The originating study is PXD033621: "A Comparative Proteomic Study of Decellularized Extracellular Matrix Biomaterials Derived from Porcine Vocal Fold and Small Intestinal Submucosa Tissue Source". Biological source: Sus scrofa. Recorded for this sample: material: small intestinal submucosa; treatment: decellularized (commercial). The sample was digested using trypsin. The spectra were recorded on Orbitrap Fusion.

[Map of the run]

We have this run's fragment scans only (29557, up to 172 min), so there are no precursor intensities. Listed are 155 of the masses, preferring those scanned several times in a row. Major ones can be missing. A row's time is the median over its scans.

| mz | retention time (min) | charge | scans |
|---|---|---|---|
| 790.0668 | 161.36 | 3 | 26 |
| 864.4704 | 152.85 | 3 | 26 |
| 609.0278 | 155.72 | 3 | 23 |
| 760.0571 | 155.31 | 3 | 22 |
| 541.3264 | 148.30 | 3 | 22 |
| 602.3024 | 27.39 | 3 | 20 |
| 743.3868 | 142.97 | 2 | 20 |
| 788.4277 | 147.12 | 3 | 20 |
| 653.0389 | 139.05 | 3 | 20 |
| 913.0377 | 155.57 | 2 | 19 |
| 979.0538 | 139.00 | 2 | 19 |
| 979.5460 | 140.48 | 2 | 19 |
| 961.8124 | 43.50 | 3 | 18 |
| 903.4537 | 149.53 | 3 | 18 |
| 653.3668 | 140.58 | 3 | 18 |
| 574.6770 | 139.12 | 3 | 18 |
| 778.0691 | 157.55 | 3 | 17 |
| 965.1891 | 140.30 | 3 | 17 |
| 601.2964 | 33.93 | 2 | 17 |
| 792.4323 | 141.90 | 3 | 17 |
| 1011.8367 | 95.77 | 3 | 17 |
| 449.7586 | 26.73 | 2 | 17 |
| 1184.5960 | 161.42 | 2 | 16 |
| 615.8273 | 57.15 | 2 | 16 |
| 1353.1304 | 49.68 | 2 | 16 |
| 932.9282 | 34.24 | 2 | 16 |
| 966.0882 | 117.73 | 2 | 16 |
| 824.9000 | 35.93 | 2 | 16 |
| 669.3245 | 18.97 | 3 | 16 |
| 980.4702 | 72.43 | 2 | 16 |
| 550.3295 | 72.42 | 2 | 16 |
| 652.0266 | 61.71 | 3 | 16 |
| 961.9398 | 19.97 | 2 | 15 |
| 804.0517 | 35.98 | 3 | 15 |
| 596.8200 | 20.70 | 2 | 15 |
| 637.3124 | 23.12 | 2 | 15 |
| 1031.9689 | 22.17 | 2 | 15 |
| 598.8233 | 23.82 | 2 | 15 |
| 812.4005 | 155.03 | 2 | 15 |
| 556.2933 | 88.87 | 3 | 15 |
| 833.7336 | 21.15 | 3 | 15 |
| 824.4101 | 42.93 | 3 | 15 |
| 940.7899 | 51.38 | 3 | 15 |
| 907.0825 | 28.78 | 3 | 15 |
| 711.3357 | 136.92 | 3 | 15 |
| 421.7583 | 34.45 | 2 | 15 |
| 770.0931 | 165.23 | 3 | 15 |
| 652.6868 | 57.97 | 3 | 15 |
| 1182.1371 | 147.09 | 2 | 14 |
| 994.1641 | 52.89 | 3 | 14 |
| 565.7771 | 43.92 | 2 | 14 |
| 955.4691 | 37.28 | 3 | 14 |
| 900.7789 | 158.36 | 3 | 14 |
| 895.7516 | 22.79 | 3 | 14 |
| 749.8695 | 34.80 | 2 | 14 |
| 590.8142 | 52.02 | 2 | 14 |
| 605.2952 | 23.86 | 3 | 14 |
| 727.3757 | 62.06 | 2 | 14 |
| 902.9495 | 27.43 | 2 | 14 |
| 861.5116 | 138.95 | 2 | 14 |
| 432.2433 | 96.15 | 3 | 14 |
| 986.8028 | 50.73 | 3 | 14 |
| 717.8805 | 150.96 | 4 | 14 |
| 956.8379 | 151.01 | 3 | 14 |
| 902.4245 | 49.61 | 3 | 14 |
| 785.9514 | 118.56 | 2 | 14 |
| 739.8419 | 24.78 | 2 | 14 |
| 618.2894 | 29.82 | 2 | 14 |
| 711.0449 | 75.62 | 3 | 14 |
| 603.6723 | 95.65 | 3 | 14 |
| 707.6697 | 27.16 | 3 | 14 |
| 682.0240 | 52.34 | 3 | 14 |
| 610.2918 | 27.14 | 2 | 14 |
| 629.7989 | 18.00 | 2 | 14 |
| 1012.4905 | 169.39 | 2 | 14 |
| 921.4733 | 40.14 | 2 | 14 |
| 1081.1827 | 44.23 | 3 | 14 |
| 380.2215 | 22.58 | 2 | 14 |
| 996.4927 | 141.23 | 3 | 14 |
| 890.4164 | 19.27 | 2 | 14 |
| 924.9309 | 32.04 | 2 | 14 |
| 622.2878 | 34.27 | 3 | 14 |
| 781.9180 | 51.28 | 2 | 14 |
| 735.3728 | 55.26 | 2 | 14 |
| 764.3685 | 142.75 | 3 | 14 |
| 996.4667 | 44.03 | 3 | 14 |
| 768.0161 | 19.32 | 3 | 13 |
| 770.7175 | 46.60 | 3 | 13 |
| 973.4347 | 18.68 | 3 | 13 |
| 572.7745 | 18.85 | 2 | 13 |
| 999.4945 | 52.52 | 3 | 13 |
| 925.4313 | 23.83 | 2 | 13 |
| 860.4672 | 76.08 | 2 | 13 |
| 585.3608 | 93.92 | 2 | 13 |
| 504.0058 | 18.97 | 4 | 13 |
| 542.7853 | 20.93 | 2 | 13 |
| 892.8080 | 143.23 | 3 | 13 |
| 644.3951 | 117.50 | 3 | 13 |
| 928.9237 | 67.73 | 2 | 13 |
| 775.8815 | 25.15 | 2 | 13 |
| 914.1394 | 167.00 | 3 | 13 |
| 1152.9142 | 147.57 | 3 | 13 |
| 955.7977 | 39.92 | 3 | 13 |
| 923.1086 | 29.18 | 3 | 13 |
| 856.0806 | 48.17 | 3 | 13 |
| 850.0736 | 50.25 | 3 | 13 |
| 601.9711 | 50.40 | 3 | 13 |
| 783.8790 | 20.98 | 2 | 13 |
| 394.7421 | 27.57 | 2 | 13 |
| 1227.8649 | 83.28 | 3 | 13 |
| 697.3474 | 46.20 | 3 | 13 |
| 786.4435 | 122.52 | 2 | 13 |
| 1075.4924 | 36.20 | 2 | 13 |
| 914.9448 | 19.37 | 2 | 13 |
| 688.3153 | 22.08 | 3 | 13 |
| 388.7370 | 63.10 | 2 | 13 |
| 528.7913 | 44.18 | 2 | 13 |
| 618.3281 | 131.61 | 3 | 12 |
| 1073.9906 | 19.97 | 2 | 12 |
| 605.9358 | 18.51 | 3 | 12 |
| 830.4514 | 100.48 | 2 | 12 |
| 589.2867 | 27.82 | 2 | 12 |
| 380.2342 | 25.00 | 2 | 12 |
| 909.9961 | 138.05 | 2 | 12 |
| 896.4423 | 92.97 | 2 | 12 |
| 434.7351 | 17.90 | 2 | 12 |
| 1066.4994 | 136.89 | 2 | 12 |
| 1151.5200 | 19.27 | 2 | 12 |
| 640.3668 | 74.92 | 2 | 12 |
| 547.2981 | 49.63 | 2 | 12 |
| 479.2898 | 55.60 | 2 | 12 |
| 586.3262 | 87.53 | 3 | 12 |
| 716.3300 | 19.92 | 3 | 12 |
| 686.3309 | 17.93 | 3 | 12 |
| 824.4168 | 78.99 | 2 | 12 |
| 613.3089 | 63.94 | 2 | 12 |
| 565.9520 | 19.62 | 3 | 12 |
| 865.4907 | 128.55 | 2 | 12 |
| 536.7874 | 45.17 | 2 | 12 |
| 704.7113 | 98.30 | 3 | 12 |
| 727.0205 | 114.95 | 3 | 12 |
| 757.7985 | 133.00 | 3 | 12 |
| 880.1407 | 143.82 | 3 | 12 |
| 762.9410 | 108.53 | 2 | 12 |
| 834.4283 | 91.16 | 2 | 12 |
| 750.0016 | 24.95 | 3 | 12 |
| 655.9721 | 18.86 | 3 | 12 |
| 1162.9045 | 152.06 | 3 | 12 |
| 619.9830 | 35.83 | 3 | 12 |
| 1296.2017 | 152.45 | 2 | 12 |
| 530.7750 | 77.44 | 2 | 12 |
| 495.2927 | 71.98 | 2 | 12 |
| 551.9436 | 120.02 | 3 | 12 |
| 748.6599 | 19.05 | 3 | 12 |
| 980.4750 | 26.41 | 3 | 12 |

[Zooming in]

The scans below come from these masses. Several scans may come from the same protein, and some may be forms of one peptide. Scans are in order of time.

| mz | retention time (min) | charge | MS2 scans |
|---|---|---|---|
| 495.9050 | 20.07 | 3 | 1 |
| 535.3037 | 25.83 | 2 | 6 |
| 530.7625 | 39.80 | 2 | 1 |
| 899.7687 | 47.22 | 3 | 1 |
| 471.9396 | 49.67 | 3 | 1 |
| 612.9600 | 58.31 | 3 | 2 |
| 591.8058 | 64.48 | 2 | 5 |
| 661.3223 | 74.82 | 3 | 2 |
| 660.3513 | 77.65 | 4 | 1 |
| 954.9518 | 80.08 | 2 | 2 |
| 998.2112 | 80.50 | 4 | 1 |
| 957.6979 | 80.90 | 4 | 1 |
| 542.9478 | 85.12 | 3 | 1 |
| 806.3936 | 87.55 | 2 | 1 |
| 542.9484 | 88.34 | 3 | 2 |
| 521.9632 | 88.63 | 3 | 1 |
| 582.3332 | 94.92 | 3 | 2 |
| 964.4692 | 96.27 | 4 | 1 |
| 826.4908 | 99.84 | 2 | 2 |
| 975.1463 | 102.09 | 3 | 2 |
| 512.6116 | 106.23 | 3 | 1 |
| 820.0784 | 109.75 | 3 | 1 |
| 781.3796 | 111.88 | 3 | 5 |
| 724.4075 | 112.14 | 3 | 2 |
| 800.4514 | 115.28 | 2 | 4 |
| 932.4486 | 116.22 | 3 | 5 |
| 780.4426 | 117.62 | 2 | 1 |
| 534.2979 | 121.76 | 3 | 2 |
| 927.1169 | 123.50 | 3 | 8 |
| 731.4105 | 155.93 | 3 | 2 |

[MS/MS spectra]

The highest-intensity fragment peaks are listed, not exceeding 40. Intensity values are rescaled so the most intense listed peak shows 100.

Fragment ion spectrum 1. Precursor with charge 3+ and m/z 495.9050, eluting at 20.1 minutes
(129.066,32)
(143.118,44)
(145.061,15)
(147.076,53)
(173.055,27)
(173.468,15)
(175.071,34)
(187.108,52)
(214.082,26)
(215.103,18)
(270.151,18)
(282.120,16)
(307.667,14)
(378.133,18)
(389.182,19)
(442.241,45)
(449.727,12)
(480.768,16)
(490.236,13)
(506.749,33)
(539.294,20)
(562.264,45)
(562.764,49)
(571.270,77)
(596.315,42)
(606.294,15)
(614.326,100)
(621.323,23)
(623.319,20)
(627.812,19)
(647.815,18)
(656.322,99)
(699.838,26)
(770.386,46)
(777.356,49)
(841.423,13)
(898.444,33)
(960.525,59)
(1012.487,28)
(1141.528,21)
Ions assigned: y5 at 623.32 | y6 +F at 770.39 | y7 +A at 841.42 | y8 +G at 898.44 | y8^2 at 449.73 | y9 +N at 1012.49 | y9^2 at 506.75 | y10 +E at 1141.53 | y10^2 at 571.27 | y11^2 +I at 627.81 | y12^2 +G at 656.32 | y13^2 +S at 699.84 | b2 +SS at 175.07 | y5-NH3 at 606.29 | y10-H2O^2 at 562.26 | y12-NH3^2 at 647.82 | b3-H2O at 214.08 | a2 at 147.08 | int. GA at 129.07 | int. SG at 145.06 | y10-H2O^2 13C at 562.76
Best hit: SSGIENGAFQGM(+31.99)KK
Confidence: probable
Close rivals: none
From: Decorin (DCN, Q9XSD9)

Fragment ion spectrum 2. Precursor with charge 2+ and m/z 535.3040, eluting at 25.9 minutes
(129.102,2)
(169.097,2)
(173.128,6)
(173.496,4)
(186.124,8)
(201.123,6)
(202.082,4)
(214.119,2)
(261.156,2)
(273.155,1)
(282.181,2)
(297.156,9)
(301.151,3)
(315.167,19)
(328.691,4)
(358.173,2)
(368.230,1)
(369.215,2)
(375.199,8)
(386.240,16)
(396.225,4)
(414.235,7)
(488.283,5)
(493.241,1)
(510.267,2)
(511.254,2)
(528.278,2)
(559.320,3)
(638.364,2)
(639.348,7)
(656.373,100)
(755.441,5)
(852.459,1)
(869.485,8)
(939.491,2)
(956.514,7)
Ions assigned: y2 +NK at 261.16 | y3 +N at 375.20 | y4 +I at 488.28 | y5 +A at 559.32 | y6 +P at 656.37 | y6^2 at 328.69 | y7 +V at 755.44 | y8 +N at 869.49 | y9 +S at 956.51 | b2 +IS at 201.12 | b3 +N at 315.17 | b4 +V at 414.24 | y1-H2O at 129.10 | y3-NH3 at 358.17 | y6-NH3 at 639.35 | y8-NH3 at 852.46 | y9-NH3 at 939.49 | b3-H2O at 297.16 | b4-H2O at 396.23 | a2 at 173.13 | a4 at 386.24 | int. PA at 169.10 | int. NV-CO at 186.12 | int. SN at 202.08 | int. NV at 214.12 | int. PAI at 282.18 | int. SNV at 301.15 | int. PAINN at 510.27
Best hit: ISNVPAINNK
Confidence: confident
Close rivals: none
From: Proline and arginine rich end leucine rich repeat protein (PRELP, A0A8D0N186)

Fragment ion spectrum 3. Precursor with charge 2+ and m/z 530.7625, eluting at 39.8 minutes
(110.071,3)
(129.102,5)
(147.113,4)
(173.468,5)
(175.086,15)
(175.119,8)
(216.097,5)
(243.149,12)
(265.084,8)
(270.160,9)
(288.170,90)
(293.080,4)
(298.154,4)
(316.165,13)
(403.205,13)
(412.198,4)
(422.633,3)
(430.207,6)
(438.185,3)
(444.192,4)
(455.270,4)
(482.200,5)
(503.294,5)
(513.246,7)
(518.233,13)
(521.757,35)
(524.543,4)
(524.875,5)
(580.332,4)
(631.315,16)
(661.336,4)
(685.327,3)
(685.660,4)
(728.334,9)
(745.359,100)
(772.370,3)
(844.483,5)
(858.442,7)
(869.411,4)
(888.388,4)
Ions assigned: y1 +R at 175.12 | y3 +NN at 403.21 | y4 +D at 518.23 | y5 +L at 631.32 | y6 +N at 745.36 | y7 +I at 858.44 | b2 +W(+15.99)I at 316.17 | b3 +N at 430.21 | y6-NH3 at 728.33 | b2-H2O at 298.15 | b3-H2O at 412.20 | a1 at 175.09 | a2 at 288.17 | parent-H2O^2 at 521.76
Best hit: W(+15.99)INLDNNR
Confidence: probable
Close rivals: none
From: Proline and arginine rich end leucine rich repeat protein (PRELP, A0A8D0N186)

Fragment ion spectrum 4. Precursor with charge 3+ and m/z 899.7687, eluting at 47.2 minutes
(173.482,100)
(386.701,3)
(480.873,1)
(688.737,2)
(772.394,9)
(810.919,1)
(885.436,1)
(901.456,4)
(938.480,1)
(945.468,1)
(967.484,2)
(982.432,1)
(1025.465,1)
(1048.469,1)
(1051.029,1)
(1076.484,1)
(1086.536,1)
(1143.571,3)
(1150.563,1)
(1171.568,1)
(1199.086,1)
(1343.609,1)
Ions assigned: none made
Best hit: unidentified

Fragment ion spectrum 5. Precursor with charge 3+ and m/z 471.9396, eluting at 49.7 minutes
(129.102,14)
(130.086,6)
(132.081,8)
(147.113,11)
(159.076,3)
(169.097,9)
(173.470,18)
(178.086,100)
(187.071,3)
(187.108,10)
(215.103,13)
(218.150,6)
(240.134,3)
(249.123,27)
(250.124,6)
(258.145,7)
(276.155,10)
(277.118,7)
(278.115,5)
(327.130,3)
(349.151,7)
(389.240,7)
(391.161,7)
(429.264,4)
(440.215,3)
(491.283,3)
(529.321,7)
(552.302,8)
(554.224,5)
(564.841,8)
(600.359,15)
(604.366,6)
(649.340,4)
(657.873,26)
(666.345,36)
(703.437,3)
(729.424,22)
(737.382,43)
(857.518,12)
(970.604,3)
Ions assigned: y1 +K at 147.11 | y2 +A at 218.15 | y7 at 729.42 | y8 +K at 857.52 | y8^2 at 429.26 | y9 +L at 970.60 | y10^2 +S at 529.32 | y11^2 +A at 564.84 | y12^2 +A at 600.36 | y13^2 +D at 657.87 | b2 +VD at 215.10 | y1-H2O at 129.10 | y1-NH3 at 130.09 | a2 at 187.11 | a3 at 258.15
Best hit: VDAASLKGLNNLAK
Confidence: confident
Close rivals: none
From: Decorin (DCN, Q9XSD9)

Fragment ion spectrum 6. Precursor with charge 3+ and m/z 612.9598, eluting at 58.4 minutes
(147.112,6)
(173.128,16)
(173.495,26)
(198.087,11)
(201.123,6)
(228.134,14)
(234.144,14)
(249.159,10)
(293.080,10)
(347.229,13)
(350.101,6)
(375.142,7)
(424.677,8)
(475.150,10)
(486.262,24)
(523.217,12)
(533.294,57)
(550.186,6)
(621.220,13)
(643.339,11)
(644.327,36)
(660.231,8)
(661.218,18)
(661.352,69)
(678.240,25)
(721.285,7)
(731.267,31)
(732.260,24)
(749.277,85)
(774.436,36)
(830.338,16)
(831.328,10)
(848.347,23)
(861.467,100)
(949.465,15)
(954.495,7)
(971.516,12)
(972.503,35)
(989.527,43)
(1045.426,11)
Ions assigned: y1 +K at 147.11 | y2 +S at 234.14 | y3 +L at 347.23 | y5 +GE at 533.29 | y6 +Q at 661.35 | y7 +I at 774.44 | y8 +S at 861.47 | y9 +Q at 989.53 | b5 at 621.22 | b6 +G at 678.24 | b7 +A at 749.28 | b8 +V at 848.35 | y6-H2O at 643.34 | y6-NH3 at 644.33 | y9-H2O at 971.52 | y9-NH3 at 972.50 | y9-H2O^2 at 486.26 | b4-NH3 at 475.15 | b6-H2O at 660.23 | b6-NH3 at 661.22 | b7-H2O at 731.27 | b8-H2O at 830.34 | b10-H2O at 1045.43 | a7 at 721.29 | int. SI-CO at 173.13 | int. SI at 201.12 | int. VQ at 228.13 | int. EM(+31.99) at 293.08 | int. M(+31.99)EG at 350.10
Best hit: QAEM(+31.99)EGAVQSIQGELSK
Confidence: probable
Close rivals: none
From: Caveolae associated protein 1 (A0A8D1CV09)

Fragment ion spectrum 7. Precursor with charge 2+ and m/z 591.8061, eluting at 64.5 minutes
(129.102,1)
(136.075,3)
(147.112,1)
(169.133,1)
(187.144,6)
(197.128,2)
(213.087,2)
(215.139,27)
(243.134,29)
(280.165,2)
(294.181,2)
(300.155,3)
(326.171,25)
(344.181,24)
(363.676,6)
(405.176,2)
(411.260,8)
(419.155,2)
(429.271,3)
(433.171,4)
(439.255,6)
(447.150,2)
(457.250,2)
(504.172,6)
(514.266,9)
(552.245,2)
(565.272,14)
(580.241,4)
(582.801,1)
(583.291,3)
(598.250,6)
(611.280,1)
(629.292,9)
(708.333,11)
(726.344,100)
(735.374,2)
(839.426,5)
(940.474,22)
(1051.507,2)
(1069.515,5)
Ions assigned: none made
Best hit: no confident match

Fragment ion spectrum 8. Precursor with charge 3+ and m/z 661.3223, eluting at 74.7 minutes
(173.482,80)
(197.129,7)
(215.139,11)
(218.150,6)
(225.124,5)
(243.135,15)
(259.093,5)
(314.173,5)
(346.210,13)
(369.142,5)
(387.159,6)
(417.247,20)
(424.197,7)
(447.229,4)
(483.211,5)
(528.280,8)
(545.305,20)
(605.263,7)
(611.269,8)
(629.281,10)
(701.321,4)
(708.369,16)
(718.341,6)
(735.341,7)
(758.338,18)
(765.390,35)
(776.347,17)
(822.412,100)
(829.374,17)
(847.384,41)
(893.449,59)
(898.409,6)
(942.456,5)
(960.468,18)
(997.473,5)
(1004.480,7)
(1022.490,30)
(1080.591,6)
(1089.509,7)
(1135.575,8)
Ions assigned: y2 +AK at 218.15 | y4 +GA at 346.21 | y5 +A at 417.25 | y6 +Q at 545.31 | y7 +Y at 708.37 | y8 +G at 765.39 | y9 +G at 822.41 | y10 +A at 893.45 | y10^2 at 447.23 | y11 +E at 1022.49 | y12 +L at 1135.58 | b2 +EL at 243.14 | b5 +EEQ at 629.28 | b6 +F at 776.35 | b7 +A at 847.38 | b8 +L at 960.47 | b9 +E at 1089.51 | y6-NH3 at 528.28 | y11-H2O at 1004.48 | b2-H2O at 225.12 | b4-H2O at 483.21 | b5-H2O at 611.27 | b6-H2O at 758.34 | b7-H2O at 829.37 | b8-H2O at 942.46 | a2 at 215.14 | int. EE at 259.09 | int. ALE at 314.17
Best hit: ELEEQFALEAGGYQAGAAK
Confidence: confident
Close rivals: none
From: Peripherin (A0A480NB69)

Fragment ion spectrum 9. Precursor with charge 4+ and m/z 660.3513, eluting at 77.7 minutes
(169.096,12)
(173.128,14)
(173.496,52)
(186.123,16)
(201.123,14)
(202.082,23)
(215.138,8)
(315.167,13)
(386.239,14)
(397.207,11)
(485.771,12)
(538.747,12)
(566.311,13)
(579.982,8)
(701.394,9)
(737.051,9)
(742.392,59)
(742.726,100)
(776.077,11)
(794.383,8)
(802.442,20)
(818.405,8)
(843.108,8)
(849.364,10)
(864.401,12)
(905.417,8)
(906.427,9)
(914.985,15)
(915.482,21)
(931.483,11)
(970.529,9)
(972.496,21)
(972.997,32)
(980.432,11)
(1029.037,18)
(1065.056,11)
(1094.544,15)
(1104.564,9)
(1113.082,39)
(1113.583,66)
Against scan 2, this peptide measures about 1568.78 Da heavier. The peaks in common include scan 2's b2 and b3. Shifted by that mass, divided by the ion's charge: that scan's y6^2 to 1113.08 (y19^2 here).
Ions assigned: y7 at 818.41 | y8 +L at 931.48 | y9 +Y at 1094.54 | y15^2 at 914.99 | y16^2 +N(+0.98) at 972.50 | y17^2 +I at 1029.04 | y19^2 +PA at 1113.08 | y19^3 at 742.39 | b2 +IS at 201.12 | b3 +N at 315.17 | y19-NH3^2 at 1104.56 | b4-NH3 at 397.21 | a2 at 173.13 | y19^3 13C at 742.73 | y15^2 13C at 915.48 | y16^2 13C at 973.00 | y19^2 13C at 1113.58
Best hit: ISNVPAIN(+0.98)NKLEHLYLNNNSIEK
Confidence: possible
Close rivals: ISNVPAINN(+0.98)KLEHLYLNNNSIEK (unlikely)
From: Proline and arginine rich end leucine rich repeat protein (PRELP, A0A8D0N186)

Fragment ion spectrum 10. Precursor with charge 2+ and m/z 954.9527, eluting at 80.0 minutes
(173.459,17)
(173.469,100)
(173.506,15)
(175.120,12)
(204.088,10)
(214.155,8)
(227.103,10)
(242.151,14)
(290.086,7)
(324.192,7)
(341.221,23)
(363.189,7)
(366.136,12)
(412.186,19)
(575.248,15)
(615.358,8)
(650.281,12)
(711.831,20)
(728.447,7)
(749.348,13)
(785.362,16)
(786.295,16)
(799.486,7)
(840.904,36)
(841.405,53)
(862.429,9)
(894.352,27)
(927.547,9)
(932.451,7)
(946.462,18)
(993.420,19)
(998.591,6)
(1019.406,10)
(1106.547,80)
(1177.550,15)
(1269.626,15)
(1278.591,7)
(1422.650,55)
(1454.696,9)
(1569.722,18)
Ions assigned: y1 +R at 175.12 | y6 at 650.28 | y7 +V at 749.35 | y8 +I at 862.43 | y10 +PF at 1106.55 | y11 +Y at 1269.63 | y13 +GQ at 1454.70 | y15^2 +PE at 840.90 | b7-H2O at 785.36 | int. PEGQ at 412.19 | int. PEGQY at 575.25 | y15^2 13C at 841.41
Best hit: EVPEGQYPFIVTSDDGR
Confidence: confident
Close rivals: none
From: 5'-nucleotidase (NT5E, A0A8D0X3A8)

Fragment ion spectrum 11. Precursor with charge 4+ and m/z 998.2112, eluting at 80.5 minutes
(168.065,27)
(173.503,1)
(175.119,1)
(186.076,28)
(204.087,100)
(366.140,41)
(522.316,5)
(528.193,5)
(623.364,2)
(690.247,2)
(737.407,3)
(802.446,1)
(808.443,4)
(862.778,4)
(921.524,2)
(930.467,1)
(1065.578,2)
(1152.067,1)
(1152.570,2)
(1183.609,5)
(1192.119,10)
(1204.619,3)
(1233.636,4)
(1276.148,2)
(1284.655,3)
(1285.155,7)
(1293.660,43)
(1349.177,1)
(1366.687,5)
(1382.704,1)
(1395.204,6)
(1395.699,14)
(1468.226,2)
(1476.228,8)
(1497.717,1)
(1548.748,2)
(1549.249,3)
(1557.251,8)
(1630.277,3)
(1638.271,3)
Ions assigned: y1 +R at 175.12 | y4 +PHL at 522.32 | y5 +T at 623.36 | y6 +N at 737.41 | y7 +A at 808.44 | y8 +L at 921.52 | y10 +GS at 1065.58 | b8 at 802.45 | b12 at 1204.62 | ox HexNAc-2H2O at 168.07 | ox HexNAc-H2O at 186.08 | ox HexNAc at 204.09 | ox HexHexNAc at 366.14 | ox Hex2HexNAc at 528.19 | Y1^3 at 862.78 | Y2^3 at 930.47 | Y0^2 at 1192.12 | Y1^2 at 1293.66 | Y1+Fuc^2 at 1366.69 | Y2^2 at 1395.20 | Y2+Fuc^2 at 1468.23 | Y3^2 at 1476.23 | Y4^2 at 1557.25 | Y5^2 at 1638.27 | Y2^2 13C at 1395.70
Best hit: LGLGFNSISTVDN(+1606.59)GSLANTPHLR
Confidence: probable
Close rivals: none
From: Decorin (DCN, Q9XSD9)

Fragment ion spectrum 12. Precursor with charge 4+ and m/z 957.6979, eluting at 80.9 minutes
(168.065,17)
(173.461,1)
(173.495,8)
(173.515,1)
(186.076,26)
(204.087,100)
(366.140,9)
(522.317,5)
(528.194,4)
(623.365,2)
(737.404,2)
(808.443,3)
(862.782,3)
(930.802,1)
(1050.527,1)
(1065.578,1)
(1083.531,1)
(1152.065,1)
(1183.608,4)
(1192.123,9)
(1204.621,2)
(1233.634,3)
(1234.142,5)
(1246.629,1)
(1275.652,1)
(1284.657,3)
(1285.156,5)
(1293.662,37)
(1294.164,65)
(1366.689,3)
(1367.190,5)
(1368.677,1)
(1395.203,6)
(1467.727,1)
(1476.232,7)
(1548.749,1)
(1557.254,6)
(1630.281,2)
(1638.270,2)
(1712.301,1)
Ions assigned: y4 at 522.32 | y5 +T at 623.37 | y6 +N at 737.40 | y7 +A at 808.44 | y10 +GSL at 1065.58 | y20^2 at 1050.53 | b12 at 1204.62 | ox HexNAc-2H2O at 168.07 | ox HexNAc-H2O at 186.08 | ox HexNAc at 204.09 | ox HexHexNAc at 366.14 | ox Hex2HexNAc at 528.19 | Y1^3 at 862.78 | Y0^2 at 1192.12 | Y1^2 at 1293.66 | Y1+Fuc^2 at 1366.69 | Y2^2 at 1395.20 | Y3^2 at 1476.23 | Y4^2 at 1557.25 | Y5^2 at 1638.27 | Y1^2 13C at 1294.16 | Y1+Fuc^2 13C at 1367.19
Best hit: LGLGFNSISTVDN(+1444.53)GSLANTPHLR
Confidence: probable
Close rivals: none
From: Decorin (DCN, Q9XSD9)

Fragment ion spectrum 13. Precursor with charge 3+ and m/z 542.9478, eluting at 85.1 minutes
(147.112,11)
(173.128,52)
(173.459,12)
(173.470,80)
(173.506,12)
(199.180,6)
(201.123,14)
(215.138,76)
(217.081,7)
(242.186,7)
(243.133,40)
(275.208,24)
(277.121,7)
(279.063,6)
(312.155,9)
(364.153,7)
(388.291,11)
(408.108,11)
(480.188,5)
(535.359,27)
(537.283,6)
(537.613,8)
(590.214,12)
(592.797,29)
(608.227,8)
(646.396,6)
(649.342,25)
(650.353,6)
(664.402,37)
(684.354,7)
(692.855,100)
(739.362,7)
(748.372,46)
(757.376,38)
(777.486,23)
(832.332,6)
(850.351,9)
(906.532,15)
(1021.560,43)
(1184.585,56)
Ions assigned: y1 +K at 147.11 | y2 +K at 275.21 | y3 +L at 388.29 | y4 +F at 535.36 | y5 +E at 664.40 | y6 +I at 777.49 | y7 +E at 906.53 | y8 +D at 1021.56 | y9 +M(+31.99) at 1184.59 | y9^2 at 592.80 | y10^2 +L at 649.34 | y11^2 +S at 692.86 | y12^2 +E at 757.38 | b2 +IE at 243.13 | b7 at 850.35 | y5-H2O at 646.40 | y12-H2O^2 at 748.37 | b3-H2O at 312.16 | b7-H2O at 832.33 | a2 at 215.14 | int. SL-CO at 173.13 | int. SL at 201.12 | int. ES at 217.08 | int. LK at 242.19 | int. LM(+31.99) at 277.12 | int. M(+31.99)D at 279.06 | int. SLM(+31.99) at 364.15 | int. M(+31.99)DE at 408.11
Best hit: IESLM(+31.99)DEIEFLKK
Confidence: probable
Close rivals: none
From: Peripherin (A0A480NB69)

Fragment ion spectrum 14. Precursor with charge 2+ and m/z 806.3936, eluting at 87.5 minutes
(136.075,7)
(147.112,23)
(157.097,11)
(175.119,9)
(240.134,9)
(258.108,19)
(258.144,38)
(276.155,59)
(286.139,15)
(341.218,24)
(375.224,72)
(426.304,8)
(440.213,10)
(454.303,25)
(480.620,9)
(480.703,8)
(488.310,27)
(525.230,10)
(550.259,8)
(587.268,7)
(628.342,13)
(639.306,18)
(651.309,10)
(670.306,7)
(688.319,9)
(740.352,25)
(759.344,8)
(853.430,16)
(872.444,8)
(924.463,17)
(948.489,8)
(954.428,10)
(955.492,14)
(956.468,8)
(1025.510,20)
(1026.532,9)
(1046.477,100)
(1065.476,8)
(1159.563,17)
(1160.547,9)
Ions assigned: y1 +K at 147.11 | y2 +E at 276.16 | y3 +V at 375.22 | y4 +L at 488.31 | y5 +C(+47.98) at 639.31 | y6 +T at 740.35 | y7 +L at 853.43 | y8 +A at 924.46 | y9 +T at 1025.51 | b2 +VG at 157.10 | b3 +E at 286.14 | b6 +ATE at 587.27 | b7 +T at 688.32 | b8 +A at 759.34 | b9 +L at 872.44 | b5-H2O at 440.21 | b7-H2O at 670.31 | b10-H2O at 955.49 | a3 at 258.14 | int. GEA at 258.11
Best hit: VGEATETALTC(+47.98)LVEK
Confidence: probable
Close rivals: none
From: Sarcoplasmic/endoplasmic reticulum calcium ATPase 2 (ATP2A2, P11607) (or a close relative)

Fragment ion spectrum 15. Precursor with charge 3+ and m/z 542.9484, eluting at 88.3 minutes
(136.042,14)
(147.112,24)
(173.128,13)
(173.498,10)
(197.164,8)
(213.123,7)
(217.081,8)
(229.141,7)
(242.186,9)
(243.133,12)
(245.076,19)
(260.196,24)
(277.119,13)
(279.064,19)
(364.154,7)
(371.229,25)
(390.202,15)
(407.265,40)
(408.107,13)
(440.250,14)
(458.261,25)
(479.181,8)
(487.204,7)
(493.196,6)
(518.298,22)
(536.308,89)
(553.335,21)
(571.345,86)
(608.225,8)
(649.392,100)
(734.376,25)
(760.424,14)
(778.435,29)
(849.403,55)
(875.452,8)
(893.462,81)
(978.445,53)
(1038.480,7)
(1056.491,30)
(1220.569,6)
Ions assigned: y1 +K at 147.11 | y2 +L at 260.20 | y3 +F at 407.27 | y4 +E at 536.31 | y5 +I at 649.39 | y6 +E at 778.44 | y7 +D at 893.46 | y8 +M(+31.99) at 1056.49 | b2 +KI at 242.19 | b3 +E at 371.23 | b4 +S at 458.26 | b5 +L at 571.35 | b6 +M(+31.99) at 734.38 | b7 +D at 849.40 | b8 +E at 978.45 | b10 +IE at 1220.57 | y4-H2O at 518.30 | y6-H2O at 760.42 | y7-H2O at 875.45 | y8-H2O at 1038.48 | b4-H2O at 440.25 | b5-H2O at 553.34 | int. ES at 217.08 | int. IE at 243.13 | int. DE at 245.08 | int. EF at 277.12 | int. M(+31.99)D at 279.06 | int. SLM(+31.99) at 364.15 | int. IEF at 390.20 | int. M(+31.99)DE at 408.11 | int. SLM(+31.99)D at 479.18 | int. DEIE at 487.20 | int. ESLM(+31.99) at 493.20
Best hit: KIESLM(+31.99)DEIEFLK
Confidence: probable
Close rivals: none
From: Peripherin (A0A480NB69)

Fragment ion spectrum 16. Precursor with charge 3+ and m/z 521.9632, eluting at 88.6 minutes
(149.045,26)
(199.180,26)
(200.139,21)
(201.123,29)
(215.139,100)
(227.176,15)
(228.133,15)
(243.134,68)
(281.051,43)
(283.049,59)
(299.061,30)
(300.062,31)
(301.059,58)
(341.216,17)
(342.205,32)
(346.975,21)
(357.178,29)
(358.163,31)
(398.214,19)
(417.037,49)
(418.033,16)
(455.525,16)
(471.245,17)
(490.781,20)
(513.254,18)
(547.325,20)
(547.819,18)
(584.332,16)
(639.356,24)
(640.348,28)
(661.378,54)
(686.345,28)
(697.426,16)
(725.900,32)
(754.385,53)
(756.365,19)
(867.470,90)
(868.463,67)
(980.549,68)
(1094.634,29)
Ions assigned: y3 +HNK at 398.21 | y5 +LQ at 639.36 | y6 +D at 754.39 | y7 +L at 867.47 | y8 +L at 980.55 | y8^2 at 490.78 | y9^2 +L at 547.33 | y11^2 +N(+0.98)L at 661.38 | y12^2 +E at 725.90 | b2 +LE at 243.13 | b3 +N(+0.98) at 358.16 | b4 +L at 471.25 | b5 +L at 584.33 | b6 +L at 697.43 | a2 at 215.14 | int. LL-CO at 199.18 | int. LL at 227.18 | int. N(+0.98)LL at 342.21 | int. DLQ at 357.18
Best hit: LEN(+0.98)LLLLDLQHNK
Confidence: probable
Close rivals: none
From: Proline and arginine rich end leucine rich repeat protein (PRELP, A0A8D0N186)

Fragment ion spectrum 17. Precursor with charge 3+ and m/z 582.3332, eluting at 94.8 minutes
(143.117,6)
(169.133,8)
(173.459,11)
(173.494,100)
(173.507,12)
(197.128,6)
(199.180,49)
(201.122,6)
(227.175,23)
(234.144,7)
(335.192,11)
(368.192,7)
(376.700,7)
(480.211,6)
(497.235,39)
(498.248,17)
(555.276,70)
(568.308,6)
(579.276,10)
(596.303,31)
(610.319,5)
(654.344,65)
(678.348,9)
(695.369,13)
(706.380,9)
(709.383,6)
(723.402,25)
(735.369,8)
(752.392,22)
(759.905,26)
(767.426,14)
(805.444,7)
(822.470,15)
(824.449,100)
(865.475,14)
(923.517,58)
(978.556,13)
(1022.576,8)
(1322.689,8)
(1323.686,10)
Ions assigned: y2 +SK at 234.14 | y3 +T at 335.19 | y5 +GY at 555.28 | y6 +V at 654.34 | y7 +I at 767.43 | y8 +G at 824.45 | y9 +V at 923.52 | y10 +V at 1022.58 | y13 +GNE at 1322.69 | y15^2 +PV at 759.91 | b2 +IL at 227.18 | b7 at 723.40 | b8 +V at 822.47 | b10 +VG at 978.56 | b7-NH3 at 706.38 | b8-NH3 at 805.44 | a2 at 199.18 | int. PV-CO at 169.13 | int. PV at 197.13 | int. PVGN at 368.19 | int. PVGNE at 497.24 | int. PVGNEV at 596.30 | y13 13C at 1323.69
Best hit: ILPVGNEVVGIVGYTSK
Confidence: confident
Close rivals: none
From: 5'-nucleotidase (NT5E, A0A8D0X3A8)

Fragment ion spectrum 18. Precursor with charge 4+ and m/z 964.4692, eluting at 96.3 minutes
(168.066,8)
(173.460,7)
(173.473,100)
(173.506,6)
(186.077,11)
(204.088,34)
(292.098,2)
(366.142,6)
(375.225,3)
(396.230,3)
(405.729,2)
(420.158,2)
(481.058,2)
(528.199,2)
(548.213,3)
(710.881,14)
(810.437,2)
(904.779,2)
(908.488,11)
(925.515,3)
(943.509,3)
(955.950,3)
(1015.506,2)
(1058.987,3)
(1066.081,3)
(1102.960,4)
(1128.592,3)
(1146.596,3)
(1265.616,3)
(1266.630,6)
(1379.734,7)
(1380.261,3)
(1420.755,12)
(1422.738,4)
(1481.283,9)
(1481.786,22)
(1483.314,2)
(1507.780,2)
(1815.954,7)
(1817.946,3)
Ions assigned: none made
Best hit: none found

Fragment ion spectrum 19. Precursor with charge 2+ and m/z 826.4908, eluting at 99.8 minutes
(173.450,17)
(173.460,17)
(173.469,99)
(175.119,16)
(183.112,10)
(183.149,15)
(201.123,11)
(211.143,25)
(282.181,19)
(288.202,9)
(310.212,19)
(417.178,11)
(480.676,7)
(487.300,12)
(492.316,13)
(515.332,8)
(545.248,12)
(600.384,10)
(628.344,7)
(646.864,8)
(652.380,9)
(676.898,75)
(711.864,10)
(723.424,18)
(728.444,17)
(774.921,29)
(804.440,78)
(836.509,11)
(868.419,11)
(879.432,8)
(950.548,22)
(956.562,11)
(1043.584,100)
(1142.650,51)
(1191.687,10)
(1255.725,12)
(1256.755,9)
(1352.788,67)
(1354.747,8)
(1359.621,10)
Ions assigned: y1 +R at 175.12 | y2 +L at 288.20 | y4 +AQ at 487.30 | y5 +I at 600.38 | y6 +Q at 728.44 | y8 +EV at 956.56 | y9 +S at 1043.58 | y10 +V at 1142.65 | y11 +L at 1255.73 | y12 +P at 1352.79 | y12^2 at 676.90 | b2 +VT at 201.12 | b2-H2O at 183.11 | b3-H2O at 282.18 | b5-H2O at 492.32 | int. PL-CO at 183.15 | int. PL at 211.14 | int. VPL at 310.21
Best hit: VTVPLVSEVQIAQLR
Confidence: confident
Close rivals: none
From: Extended synaptotagmin-2 (ESYT2, A0A8D1GIE0)

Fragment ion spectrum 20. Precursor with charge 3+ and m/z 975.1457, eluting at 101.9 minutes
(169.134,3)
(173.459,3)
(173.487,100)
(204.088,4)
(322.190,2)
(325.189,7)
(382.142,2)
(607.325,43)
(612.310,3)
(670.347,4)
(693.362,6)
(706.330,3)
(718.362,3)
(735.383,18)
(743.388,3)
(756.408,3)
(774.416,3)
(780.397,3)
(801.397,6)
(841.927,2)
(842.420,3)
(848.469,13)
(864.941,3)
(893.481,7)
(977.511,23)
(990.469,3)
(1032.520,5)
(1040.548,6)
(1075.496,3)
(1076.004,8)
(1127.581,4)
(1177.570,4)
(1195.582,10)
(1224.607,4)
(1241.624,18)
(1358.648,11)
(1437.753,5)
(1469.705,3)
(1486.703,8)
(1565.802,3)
Ions assigned: y2 +FR at 322.19 | y5 +PST at 607.33 | y6 +Q at 735.38 | y7 +I at 848.47 | y8 +E at 977.51 | y9 +W(+31.99) at 1195.58 | y10 +Y at 1358.65 | y11 +Q at 1486.70 | y13^2 +PV at 841.93 | b7 at 693.36 | b8 +S at 780.40 | b9 +L at 893.48 | b10 +F at 1040.55 | b11 +S at 1127.58 | b12 +N at 1241.62 | b14 +PV at 1437.75 | b15 +Q at 1565.80 | b16^2 +Y at 864.94 | y6-NH3 at 718.36 | y9-H2O at 1177.57 | b12-NH3 at 1224.61 | b12-H2O^2 at 612.31 | int. PVQ at 325.19 | int. YW(+31.99) at 382.14
Best hit: KASYSGVSLFSNPVQYW(+31.99)EIQPSTFR
Confidence: probable
Close rivals: none
From: Decorin (DCN, Q9XSD9)

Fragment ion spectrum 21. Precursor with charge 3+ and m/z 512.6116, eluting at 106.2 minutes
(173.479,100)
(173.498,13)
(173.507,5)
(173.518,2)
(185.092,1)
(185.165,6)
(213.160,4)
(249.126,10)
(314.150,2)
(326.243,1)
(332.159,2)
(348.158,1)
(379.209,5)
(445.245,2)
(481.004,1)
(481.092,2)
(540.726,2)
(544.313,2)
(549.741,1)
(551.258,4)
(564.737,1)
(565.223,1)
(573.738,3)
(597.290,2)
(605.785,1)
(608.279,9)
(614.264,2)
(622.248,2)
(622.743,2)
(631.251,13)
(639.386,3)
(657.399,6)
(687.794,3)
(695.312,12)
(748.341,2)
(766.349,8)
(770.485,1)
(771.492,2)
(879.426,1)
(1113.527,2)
Ions assigned: y3 +GFR at 379.21 | y5 +GD at 551.26 | y6 +G at 608.28 | y7 +S at 695.31 | y7^2 at 348.16 | y8 +A at 766.35 | y9 +L at 879.43 | y11 +SF at 1113.53 | b2 +VI at 213.16 | b3 +L at 326.24 | b6 +PSF at 657.40 | b7 +L at 770.49 | y8-H2O at 748.34 | y12-NH3^2 at 597.29 | b6-H2O at 639.39 | a2 at 185.17 | int. PSF-H2O at 314.15 | int. PSF at 332.16 | int. LPSF at 445.25
Best hit: VILPSFLASGGDGFR
Confidence: confident
Close rivals: none
From: 5'-nucleotidase (NT5E, A0A8D0X3A8)

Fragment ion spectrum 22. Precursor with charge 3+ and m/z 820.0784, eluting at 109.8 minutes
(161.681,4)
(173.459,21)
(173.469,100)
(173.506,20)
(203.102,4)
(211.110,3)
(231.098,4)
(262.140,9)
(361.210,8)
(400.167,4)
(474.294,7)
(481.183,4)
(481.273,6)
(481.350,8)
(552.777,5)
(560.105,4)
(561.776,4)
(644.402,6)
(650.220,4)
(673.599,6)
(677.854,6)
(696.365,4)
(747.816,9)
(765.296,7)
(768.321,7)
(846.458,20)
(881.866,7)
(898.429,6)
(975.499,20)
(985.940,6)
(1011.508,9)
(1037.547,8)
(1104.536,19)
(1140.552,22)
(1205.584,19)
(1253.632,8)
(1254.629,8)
Ions assigned: y2 +DK at 262.14 | y3 +V at 361.21 | y4 +L at 474.29 | y6 +AV at 644.40 | y8 +SD at 846.46 | y9 +E at 975.50 | y10 +E at 1104.54 | y10^2 at 552.78 | y11 +T at 1205.58 | b9 at 898.43 | b10 +L at 1011.51 | b11 +E at 1140.55 | b12 +I at 1253.63 | b13^2 +T at 677.85 | b11-H2O^2 at 561.78 | int. TE-CO at 203.10 | int. TE at 231.10 | b12 13C at 1254.63
Best hit: GSSTDVHTLLEITEESDAVLVDK
Confidence: confident
Close rivals: none
From: Caveolae associated protein 1 (A0A8D1CV09)

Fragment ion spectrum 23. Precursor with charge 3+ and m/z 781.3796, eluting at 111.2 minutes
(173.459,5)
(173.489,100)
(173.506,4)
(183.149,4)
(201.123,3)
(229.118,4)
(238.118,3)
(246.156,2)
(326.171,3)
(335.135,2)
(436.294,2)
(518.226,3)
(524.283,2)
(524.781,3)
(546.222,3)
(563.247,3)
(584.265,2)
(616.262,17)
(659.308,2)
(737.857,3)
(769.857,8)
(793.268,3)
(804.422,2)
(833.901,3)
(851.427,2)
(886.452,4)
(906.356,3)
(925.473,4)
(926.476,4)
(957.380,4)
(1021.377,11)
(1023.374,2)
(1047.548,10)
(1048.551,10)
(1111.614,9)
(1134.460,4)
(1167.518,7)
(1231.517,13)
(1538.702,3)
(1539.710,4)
Ions assigned: y5 at 793.27 | y6 +L at 906.36 | y7 +D at 1021.38 | y8 +L at 1134.46 | y9 +P at 1231.52 | y9^2 at 616.26 | y12 +PPI at 1538.70 | y12^2 at 769.86 | y13^2 +K at 833.90 | b2 +LD at 229.12 | b5 +GNY at 563.25 | b7 +LK at 804.42 | b10 +PPI at 1111.61 | y7-CH4SO at 957.38 | y9-CH4SO at 1167.52 | y9-CH4SO^2 at 584.27 | y12-CH4SO^2 at 737.86 | b5-NH3 at 546.22 | b6-NH3 at 659.31 | a2 at 201.12 | int. PLD at 326.17 | int. GNY at 335.14 | int. LKPP at 436.29 | y12 13C at 1539.71
Best hit: LDGNYLKPPIPLDLM(+15.99)M(+31.99)C(+58.01)FR
Confidence: probable
Close rivals: none
From: Proline and arginine rich end leucine rich repeat protein (PRELP, A0A8D0N186)

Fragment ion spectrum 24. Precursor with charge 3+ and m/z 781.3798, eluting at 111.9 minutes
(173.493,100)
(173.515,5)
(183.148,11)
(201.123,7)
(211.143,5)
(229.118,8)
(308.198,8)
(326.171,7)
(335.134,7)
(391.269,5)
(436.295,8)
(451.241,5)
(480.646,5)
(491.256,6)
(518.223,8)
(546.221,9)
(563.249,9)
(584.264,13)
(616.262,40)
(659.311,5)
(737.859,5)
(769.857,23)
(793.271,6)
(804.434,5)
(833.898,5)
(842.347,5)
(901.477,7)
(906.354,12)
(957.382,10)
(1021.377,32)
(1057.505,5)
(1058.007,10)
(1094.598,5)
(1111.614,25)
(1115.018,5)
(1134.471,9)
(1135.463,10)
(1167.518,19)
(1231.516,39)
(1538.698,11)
Same precursor as scan 23. A modification may sit on another residue here, which would move the fragments between the two sites. The peaks in common include that scan's y6, y7, y8, y9, y9^2, y12, y12^2 and y13^2.
Ions assigned: y5 at 793.27 | y6 +L at 906.35 | y7 +D at 1021.38 | y8 +L at 1134.47 | y9 +P at 1231.52 | y9^2 at 616.26 | y12 +PPI at 1538.70 | y12^2 at 769.86 | y13^2 +K at 833.90 | y17^2 at 1057.51 | y18^2 +D at 1115.02 | b2 +LD at 229.12 | b5 +GNY at 563.25 | b7 +LK at 804.43 | b8 +P at 901.48 | b8^2 at 451.24 | b10 +PI at 1111.61 | y7-CH4SO at 957.38 | y9-CH4SO at 1167.52 | y9-CH4SO^2 at 584.26 | y12-CH4SO^2 at 737.86 | b5-NH3 at 546.22 | b6-NH3 at 659.31 | b9-NH3^2 at 491.26 | b10-NH3 at 1094.60 | a2 at 201.12 | int. PI-CO at 183.15 | int. PI at 211.14 | int. PPI at 308.20 | int. PLD at 326.17 | int. GNY at 335.13 | y17^2 13C at 1058.01
Best hit: LDGNYLKPPIPLDLM(+31.99)M(+15.99)C(+58.01)FR
Confidence: probable
Close rivals: none
From: Proline and arginine rich end leucine rich repeat protein (PRELP, A0A8D0N186)

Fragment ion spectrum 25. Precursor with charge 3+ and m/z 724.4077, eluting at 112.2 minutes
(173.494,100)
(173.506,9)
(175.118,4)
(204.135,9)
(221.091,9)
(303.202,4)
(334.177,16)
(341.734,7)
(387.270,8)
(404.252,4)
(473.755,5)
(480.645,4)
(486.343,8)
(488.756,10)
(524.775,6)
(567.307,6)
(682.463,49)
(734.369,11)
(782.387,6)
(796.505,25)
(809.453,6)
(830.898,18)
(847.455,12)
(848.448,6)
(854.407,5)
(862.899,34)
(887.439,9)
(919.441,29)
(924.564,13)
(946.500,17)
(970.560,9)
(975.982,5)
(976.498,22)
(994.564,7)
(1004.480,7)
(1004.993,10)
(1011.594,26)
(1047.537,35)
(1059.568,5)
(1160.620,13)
Ions assigned: y1 +R at 175.12 | y3 +IV at 387.27 | y4 +V at 486.34 | y6 +PV at 682.46 | y6^2 at 341.73 | y7 +N at 796.51 | y8 +Q at 924.56 | y9 +S at 1011.59 | b6 at 734.37 | b7 +L at 847.46 | b8 +E at 976.50 | b8^2 at 488.76 | b9 +A at 1047.54 | b10 +I at 1160.62 | y9-NH3 at 994.56
Best hit: KFESEILEAISQNPVVIVR
Confidence: confident
Close rivals: none
From: ATP-dependent RNA helicase A (DHX9, A0A8D1SV51)
Further peaks fit a co-eluting peptide: YGIIC(+58.01)M(+15.99)EDLIHEIYTVGK (3+, m/z 724.35): y2 at 204.14 | b2 at 221.09 | y3 at 303.20 | b3 at 334.18 | y4 at 404.25 | y8 at 946.50

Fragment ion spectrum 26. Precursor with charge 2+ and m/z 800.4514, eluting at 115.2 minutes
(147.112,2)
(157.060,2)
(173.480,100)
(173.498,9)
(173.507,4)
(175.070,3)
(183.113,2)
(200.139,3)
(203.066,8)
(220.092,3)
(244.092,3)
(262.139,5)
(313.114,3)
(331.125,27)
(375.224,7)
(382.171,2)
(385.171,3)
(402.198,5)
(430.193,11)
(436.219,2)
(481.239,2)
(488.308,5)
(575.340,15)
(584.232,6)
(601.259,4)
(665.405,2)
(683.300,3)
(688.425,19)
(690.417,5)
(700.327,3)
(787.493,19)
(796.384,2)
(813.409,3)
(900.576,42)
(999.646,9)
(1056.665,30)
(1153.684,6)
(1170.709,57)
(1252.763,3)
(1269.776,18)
Ions assigned: y1 +K at 147.11 | y2 +D at 262.14 | y3 +L at 375.22 | y4 +L at 488.31 | y5 +S at 575.34 | y6 +L at 688.43 | y7 +V at 787.49 | y8 +L at 900.58 | y9 +V at 999.65 | y10 +G at 1056.67 | y11 +N at 1170.71 | y12 +V at 1269.78 | b2 +SD at 203.07 | b3 +Q at 331.13 | b4 +V at 430.19 | b6 +NG at 601.26 | b7 +V at 700.33 | b8 +L at 813.41 | y11-NH3 at 1153.68 | y13-H2O^2 at 690.42 | b3-H2O at 313.11 | b6-NH3 at 584.23 | b7-NH3 at 683.30 | b8-NH3 at 796.38 | a2 at 175.07 | a4 at 402.20 | int. DQ at 244.09
Best hit: SDQVNGVLVLSLLDK
Confidence: confident
Close rivals: none
From: Caveolae associated protein 1 (A0A8D1CV09)

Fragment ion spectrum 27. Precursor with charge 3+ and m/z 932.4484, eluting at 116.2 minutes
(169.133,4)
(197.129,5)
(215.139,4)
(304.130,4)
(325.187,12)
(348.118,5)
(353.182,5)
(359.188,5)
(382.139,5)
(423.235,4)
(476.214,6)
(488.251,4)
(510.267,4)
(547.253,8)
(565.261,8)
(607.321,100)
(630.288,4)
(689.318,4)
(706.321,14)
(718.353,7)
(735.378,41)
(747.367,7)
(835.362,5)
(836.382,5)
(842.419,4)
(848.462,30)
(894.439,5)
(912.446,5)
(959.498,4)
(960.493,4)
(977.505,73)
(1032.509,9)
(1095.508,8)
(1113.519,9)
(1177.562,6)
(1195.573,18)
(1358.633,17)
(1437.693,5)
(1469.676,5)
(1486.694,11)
Relative to scan 20, the neutral mass is about 128.09 Da lighter. Recurring here: scan 20's y5, y6, y7, y8, y9, y10 and y11. Moved by the same mass: scan 20's b7 to 565.26 (b6 here), b10 to 912.45 (b9 here), b12 to 1113.52 (b11 here), b15 to 1437.69 (b14 here).
Ions assigned: y3 +TFR at 423.24 | y4 +S at 510.27 | y5 +P at 607.32 | y6 +Q at 735.38 | y7 +I at 848.46 | y8 +E at 977.51 | y9 +W(+31.99) at 1195.57 | y10 +Y at 1358.63 | y11 +Q at 1486.69 | b6 at 565.26 | b9 +SLF at 912.45 | b11 +SN at 1113.52 | b14 +PVQ at 1437.69 | y6-NH3 at 718.35 | y6-H2O^2 at 359.19 | y8-H2O at 959.50 | y9-H2O at 1177.56 | y11-NH3 at 1469.68 | b3-H2O at 304.13 | b6-H2O at 547.25 | b8-H2O at 747.37 | b9-H2O at 894.44 | b11-H2O at 1095.51 | int. PV-CO at 169.13 | int. PV at 197.13 | int. PVQ at 325.19 | int. W(+31.99)E at 348.12 | int. YW(+31.99) at 382.14 | int. PVQY at 488.25 | int. PVQYW(+31.99) at 706.32 | int. PVQYW(+31.99)E at 835.36 | y8-H2O 13C at 960.49
Best hit: ASYSGVSLFSNPVQYW(+31.99)EIQPSTFR
Confidence: probable
Close rivals: none
From: Decorin (DCN, Q9XSD9)

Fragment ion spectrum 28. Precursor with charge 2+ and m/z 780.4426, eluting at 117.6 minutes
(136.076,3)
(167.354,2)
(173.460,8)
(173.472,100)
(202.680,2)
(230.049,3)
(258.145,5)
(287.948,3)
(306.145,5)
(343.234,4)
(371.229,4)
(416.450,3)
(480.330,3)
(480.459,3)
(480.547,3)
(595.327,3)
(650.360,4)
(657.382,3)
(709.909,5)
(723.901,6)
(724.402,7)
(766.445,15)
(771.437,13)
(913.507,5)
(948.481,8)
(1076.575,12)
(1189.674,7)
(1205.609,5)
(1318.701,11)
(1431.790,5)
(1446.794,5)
Ions assigned: y9 at 1076.58 | y10^2 +I at 595.33 | y11 +E at 1318.70 | y12 +K at 1446.79 | y12^2 at 723.90 | b3 +LKE at 371.23 | a3 at 343.23 | parent-H2O^2 at 771.44 | y12^2 13C at 724.40
Best hit: LKEIAFPRTDELK
Confidence: probable
Close rivals: none
From: AMSH-like protease (STAMBPL1, A0A8D1IKX8)

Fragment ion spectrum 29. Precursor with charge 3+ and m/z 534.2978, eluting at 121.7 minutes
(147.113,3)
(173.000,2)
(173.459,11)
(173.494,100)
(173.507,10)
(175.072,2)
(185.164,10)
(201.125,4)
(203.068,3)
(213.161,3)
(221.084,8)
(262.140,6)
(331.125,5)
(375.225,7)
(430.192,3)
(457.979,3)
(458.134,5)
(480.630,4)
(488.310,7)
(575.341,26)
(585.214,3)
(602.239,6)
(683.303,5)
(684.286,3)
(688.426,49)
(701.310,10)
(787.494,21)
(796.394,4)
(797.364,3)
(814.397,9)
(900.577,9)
Relative to scan 26, the neutral mass is about 0.98 Da heavier. Shared peaks include scan 26's y1, y2, y3, y4, y5, y6, y7 and y8. Moved by the same mass: that scan's b6 to 602.24, b7 to 701.31, b8 to 814.40.
Ions assigned: y1 +K at 147.11 | y2 +D at 262.14 | y3 +L at 375.23 | y4 +L at 488.31 | y5 +S at 575.34 | y6 +L at 688.43 | y7 +V at 787.49 | y8 +L at 900.58 | b2 +SD at 203.07 | b3 +Q at 331.13 | b4 +V at 430.19 | b6 +N(+0.98)G at 602.24 | b7 +V at 701.31 | b8 +L at 814.40 | b6-NH3 at 585.21 | b7-H2O at 683.30 | b7-NH3 at 684.29 | b8-NH3 at 797.36 | a2 at 175.07 | int. VL-CO at 185.16 | int. LS at 201.13 | int. VL at 213.16
Best hit: SDQVN(+0.98)GVLVLSLLDK
Confidence: probable
Close rivals: none
From: Caveolae associated protein 1 (A0A8D1CV09)

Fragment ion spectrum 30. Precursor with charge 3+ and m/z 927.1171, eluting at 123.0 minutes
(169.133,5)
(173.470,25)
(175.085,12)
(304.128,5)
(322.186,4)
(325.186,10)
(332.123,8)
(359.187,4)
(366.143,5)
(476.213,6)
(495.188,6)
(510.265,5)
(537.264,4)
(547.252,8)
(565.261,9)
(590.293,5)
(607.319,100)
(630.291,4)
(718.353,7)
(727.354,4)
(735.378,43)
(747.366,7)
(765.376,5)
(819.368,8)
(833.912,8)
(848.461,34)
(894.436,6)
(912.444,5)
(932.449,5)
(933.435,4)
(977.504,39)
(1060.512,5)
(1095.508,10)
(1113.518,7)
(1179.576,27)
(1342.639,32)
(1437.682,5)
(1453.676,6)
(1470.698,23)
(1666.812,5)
Against scan 27, this peptide measures about 15.99 Da lighter. The peaks in common include scan 27's b6, b9, b11, y4, y5, y6, y7 and y8. Moved by the same mass: scan 27's y9 to 1179.58, y10 to 1342.64, y11 to 1470.70.
Ions assigned: y2 +FR at 322.19 | y4 +ST at 510.27 | y5 +P at 607.32 | y6 +Q at 735.38 | y7 +I at 848.46 | y8 +E at 977.50 | y9 +W(+15.99) at 1179.58 | y9^2 at 590.29 | y10 +Y at 1342.64 | y11 +Q at 1470.70 | y13 +PV at 1666.81 | y13^2 at 833.91 | b6 at 565.26 | b8 +SL at 765.38 | b9 +F at 912.44 | b11 +SN at 1113.52 | y6-NH3 at 718.35 | y6-H2O^2 at 359.19 | y11-NH3 at 1453.68 | b3-H2O at 304.13 | b6-H2O at 547.25 | b8-H2O at 747.37 | b9-H2O at 894.44 | b11-H2O at 1095.51 | a6 at 537.26 | int. PVQ at 325.19 | int. W(+15.99)E at 332.12 | int. YW(+15.99) at 366.14 | int. YW(+15.99)E at 495.19 | int. PVQYW(+15.99)E at 819.37
Best hit: ASYSGVSLFSNPVQYW(+15.99)EIQPSTFR
Confidence: probable
Close rivals: none
From: Decorin (DCN, Q9XSD9)

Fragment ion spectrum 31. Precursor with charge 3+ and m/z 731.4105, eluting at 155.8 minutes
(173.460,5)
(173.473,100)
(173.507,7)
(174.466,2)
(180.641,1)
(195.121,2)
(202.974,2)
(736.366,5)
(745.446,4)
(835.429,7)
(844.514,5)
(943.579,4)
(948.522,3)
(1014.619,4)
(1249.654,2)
Ions assigned: y7 at 745.45 | y8 +V at 844.51 | y9 +V at 943.58 | y10 +A at 1014.62 | b7 at 736.37 | b8 +V at 835.43 | b9 +L at 948.52 | b12 +TEA at 1249.65
Best hit: VHAELADVLTEAVVDSVLAIK
Confidence: probable
Close rivals: none
From: T-complex protein 1 subunit zeta (CCT6A, A0A8D1NN34)

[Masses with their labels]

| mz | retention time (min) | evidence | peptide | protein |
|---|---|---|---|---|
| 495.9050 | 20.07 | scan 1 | SSGIENGAFQGM(+31.99)KK | DCN |
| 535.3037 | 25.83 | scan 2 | ISNVPAINNK | PRELP |
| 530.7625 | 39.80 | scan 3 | W(+15.99)INLDNNR | PRELP |
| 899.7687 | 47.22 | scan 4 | unknown | - |
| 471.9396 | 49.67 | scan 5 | VDAASLKGLNNLAK | DCN |
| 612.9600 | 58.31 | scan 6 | QAEM(+31.99)EGAVQSIQGELSK | Caveolae associated protein 1 (A0A8D1CV09) |
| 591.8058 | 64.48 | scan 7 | unknown | - |
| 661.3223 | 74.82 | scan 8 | ELEEQFALEAGGYQAGAAK | Peripherin (A0A480NB69) |
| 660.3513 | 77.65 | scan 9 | ISNVPAIN(+0.98)NKLEHLYLNNNSIEK (site uncertain) | PRELP |
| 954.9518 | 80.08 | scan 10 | EVPEGQYPFIVTSDDGR | NT5E |
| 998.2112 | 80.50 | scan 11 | LGLGFNSISTVDN(+1606.59)GSLANTPHLR | DCN |
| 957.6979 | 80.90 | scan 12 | LGLGFNSISTVDN(+1444.53)GSLANTPHLR | DCN |
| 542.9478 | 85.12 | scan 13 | IESLM(+31.99)DEIEFLKK | Peripherin (A0A480NB69) |
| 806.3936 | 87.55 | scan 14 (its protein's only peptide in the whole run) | VGEATETALTC(+47.98)LVEK | ATP2A2 (or a close relative) (rests on one peptide) |
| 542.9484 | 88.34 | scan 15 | KIESLM(+31.99)DEIEFLK | Peripherin (A0A480NB69) |
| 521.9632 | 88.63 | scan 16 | LEN(+0.98)LLLLDLQHNK | PRELP |
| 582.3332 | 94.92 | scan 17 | ILPVGNEVVGIVGYTSK | NT5E |
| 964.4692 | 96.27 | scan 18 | unknown | - |
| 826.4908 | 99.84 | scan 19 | VTVPLVSEVQIAQLR | ESYT2 |
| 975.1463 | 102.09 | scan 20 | KASYSGVSLFSNPVQYW(+31.99)EIQPSTFR | DCN |
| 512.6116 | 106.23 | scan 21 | VILPSFLASGGDGFR | NT5E |
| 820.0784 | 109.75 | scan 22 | GSSTDVHTLLEITEESDAVLVDK | Caveolae associated protein 1 (A0A8D1CV09) |
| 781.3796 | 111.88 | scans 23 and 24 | LDGNYLKPPIPLDLM(+15.99)M(+31.99)C(+58.01)FR | PRELP |
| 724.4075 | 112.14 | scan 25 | KFESEILEAISQNPVVIVR | DHX9 |
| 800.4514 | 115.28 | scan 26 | SDQVNGVLVLSLLDK | Caveolae associated protein 1 (A0A8D1CV09) |
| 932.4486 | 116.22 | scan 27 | ASYSGVSLFSNPVQYW(+31.99)EIQPSTFR | DCN |
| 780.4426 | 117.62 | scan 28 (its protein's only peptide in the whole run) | LKEIAFPRTDELK | STAMBPL1 (rests on one peptide) |
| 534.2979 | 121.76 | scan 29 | SDQVN(+0.98)GVLVLSLLDK | Caveolae associated protein 1 (A0A8D1CV09) |
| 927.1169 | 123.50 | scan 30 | ASYSGVSLFSNPVQYW(+15.99)EIQPSTFR | DCN |
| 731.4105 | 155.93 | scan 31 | VHAELADVLTEAVVDSVLAIK | CCT6A |

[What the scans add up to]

- Scans 1, 5, 11, 12, 20, 27 and 30: 5 peptides of Decorin (DCN, Q9XSD9). These scans cover residues 189-202, 237-273 and 322-346 of its 360 residues.
- Scans 2, 3, 9, 16, 23 and 24: 5 peptides of Proline and arginine rich end leucine rich repeat protein (PRELP, A0A8D0N186). These scans cover residues 172-179, 236-248, 345-367 and 399-417 of its 424 residues.
- Scans 6, 22, 26 and 29: 3 peptides of Caveolae associated protein 1 (A0A8D1CV09). These scans cover residues 114-128, 147-163 and 432-454 of its 458 residues.
- Scans 8, 13 and 15: 3 peptides of Peripherin (A0A480NB69). These scans cover residues 229-242 and 354-372 of its 473 residues.
- Scans 10, 17 and 21: 3 peptides of 5'-nucleotidase (NT5E, A0A8D0X3A8). These scans cover residues 163-179, 257-273 and 495-509 of its 574 residues.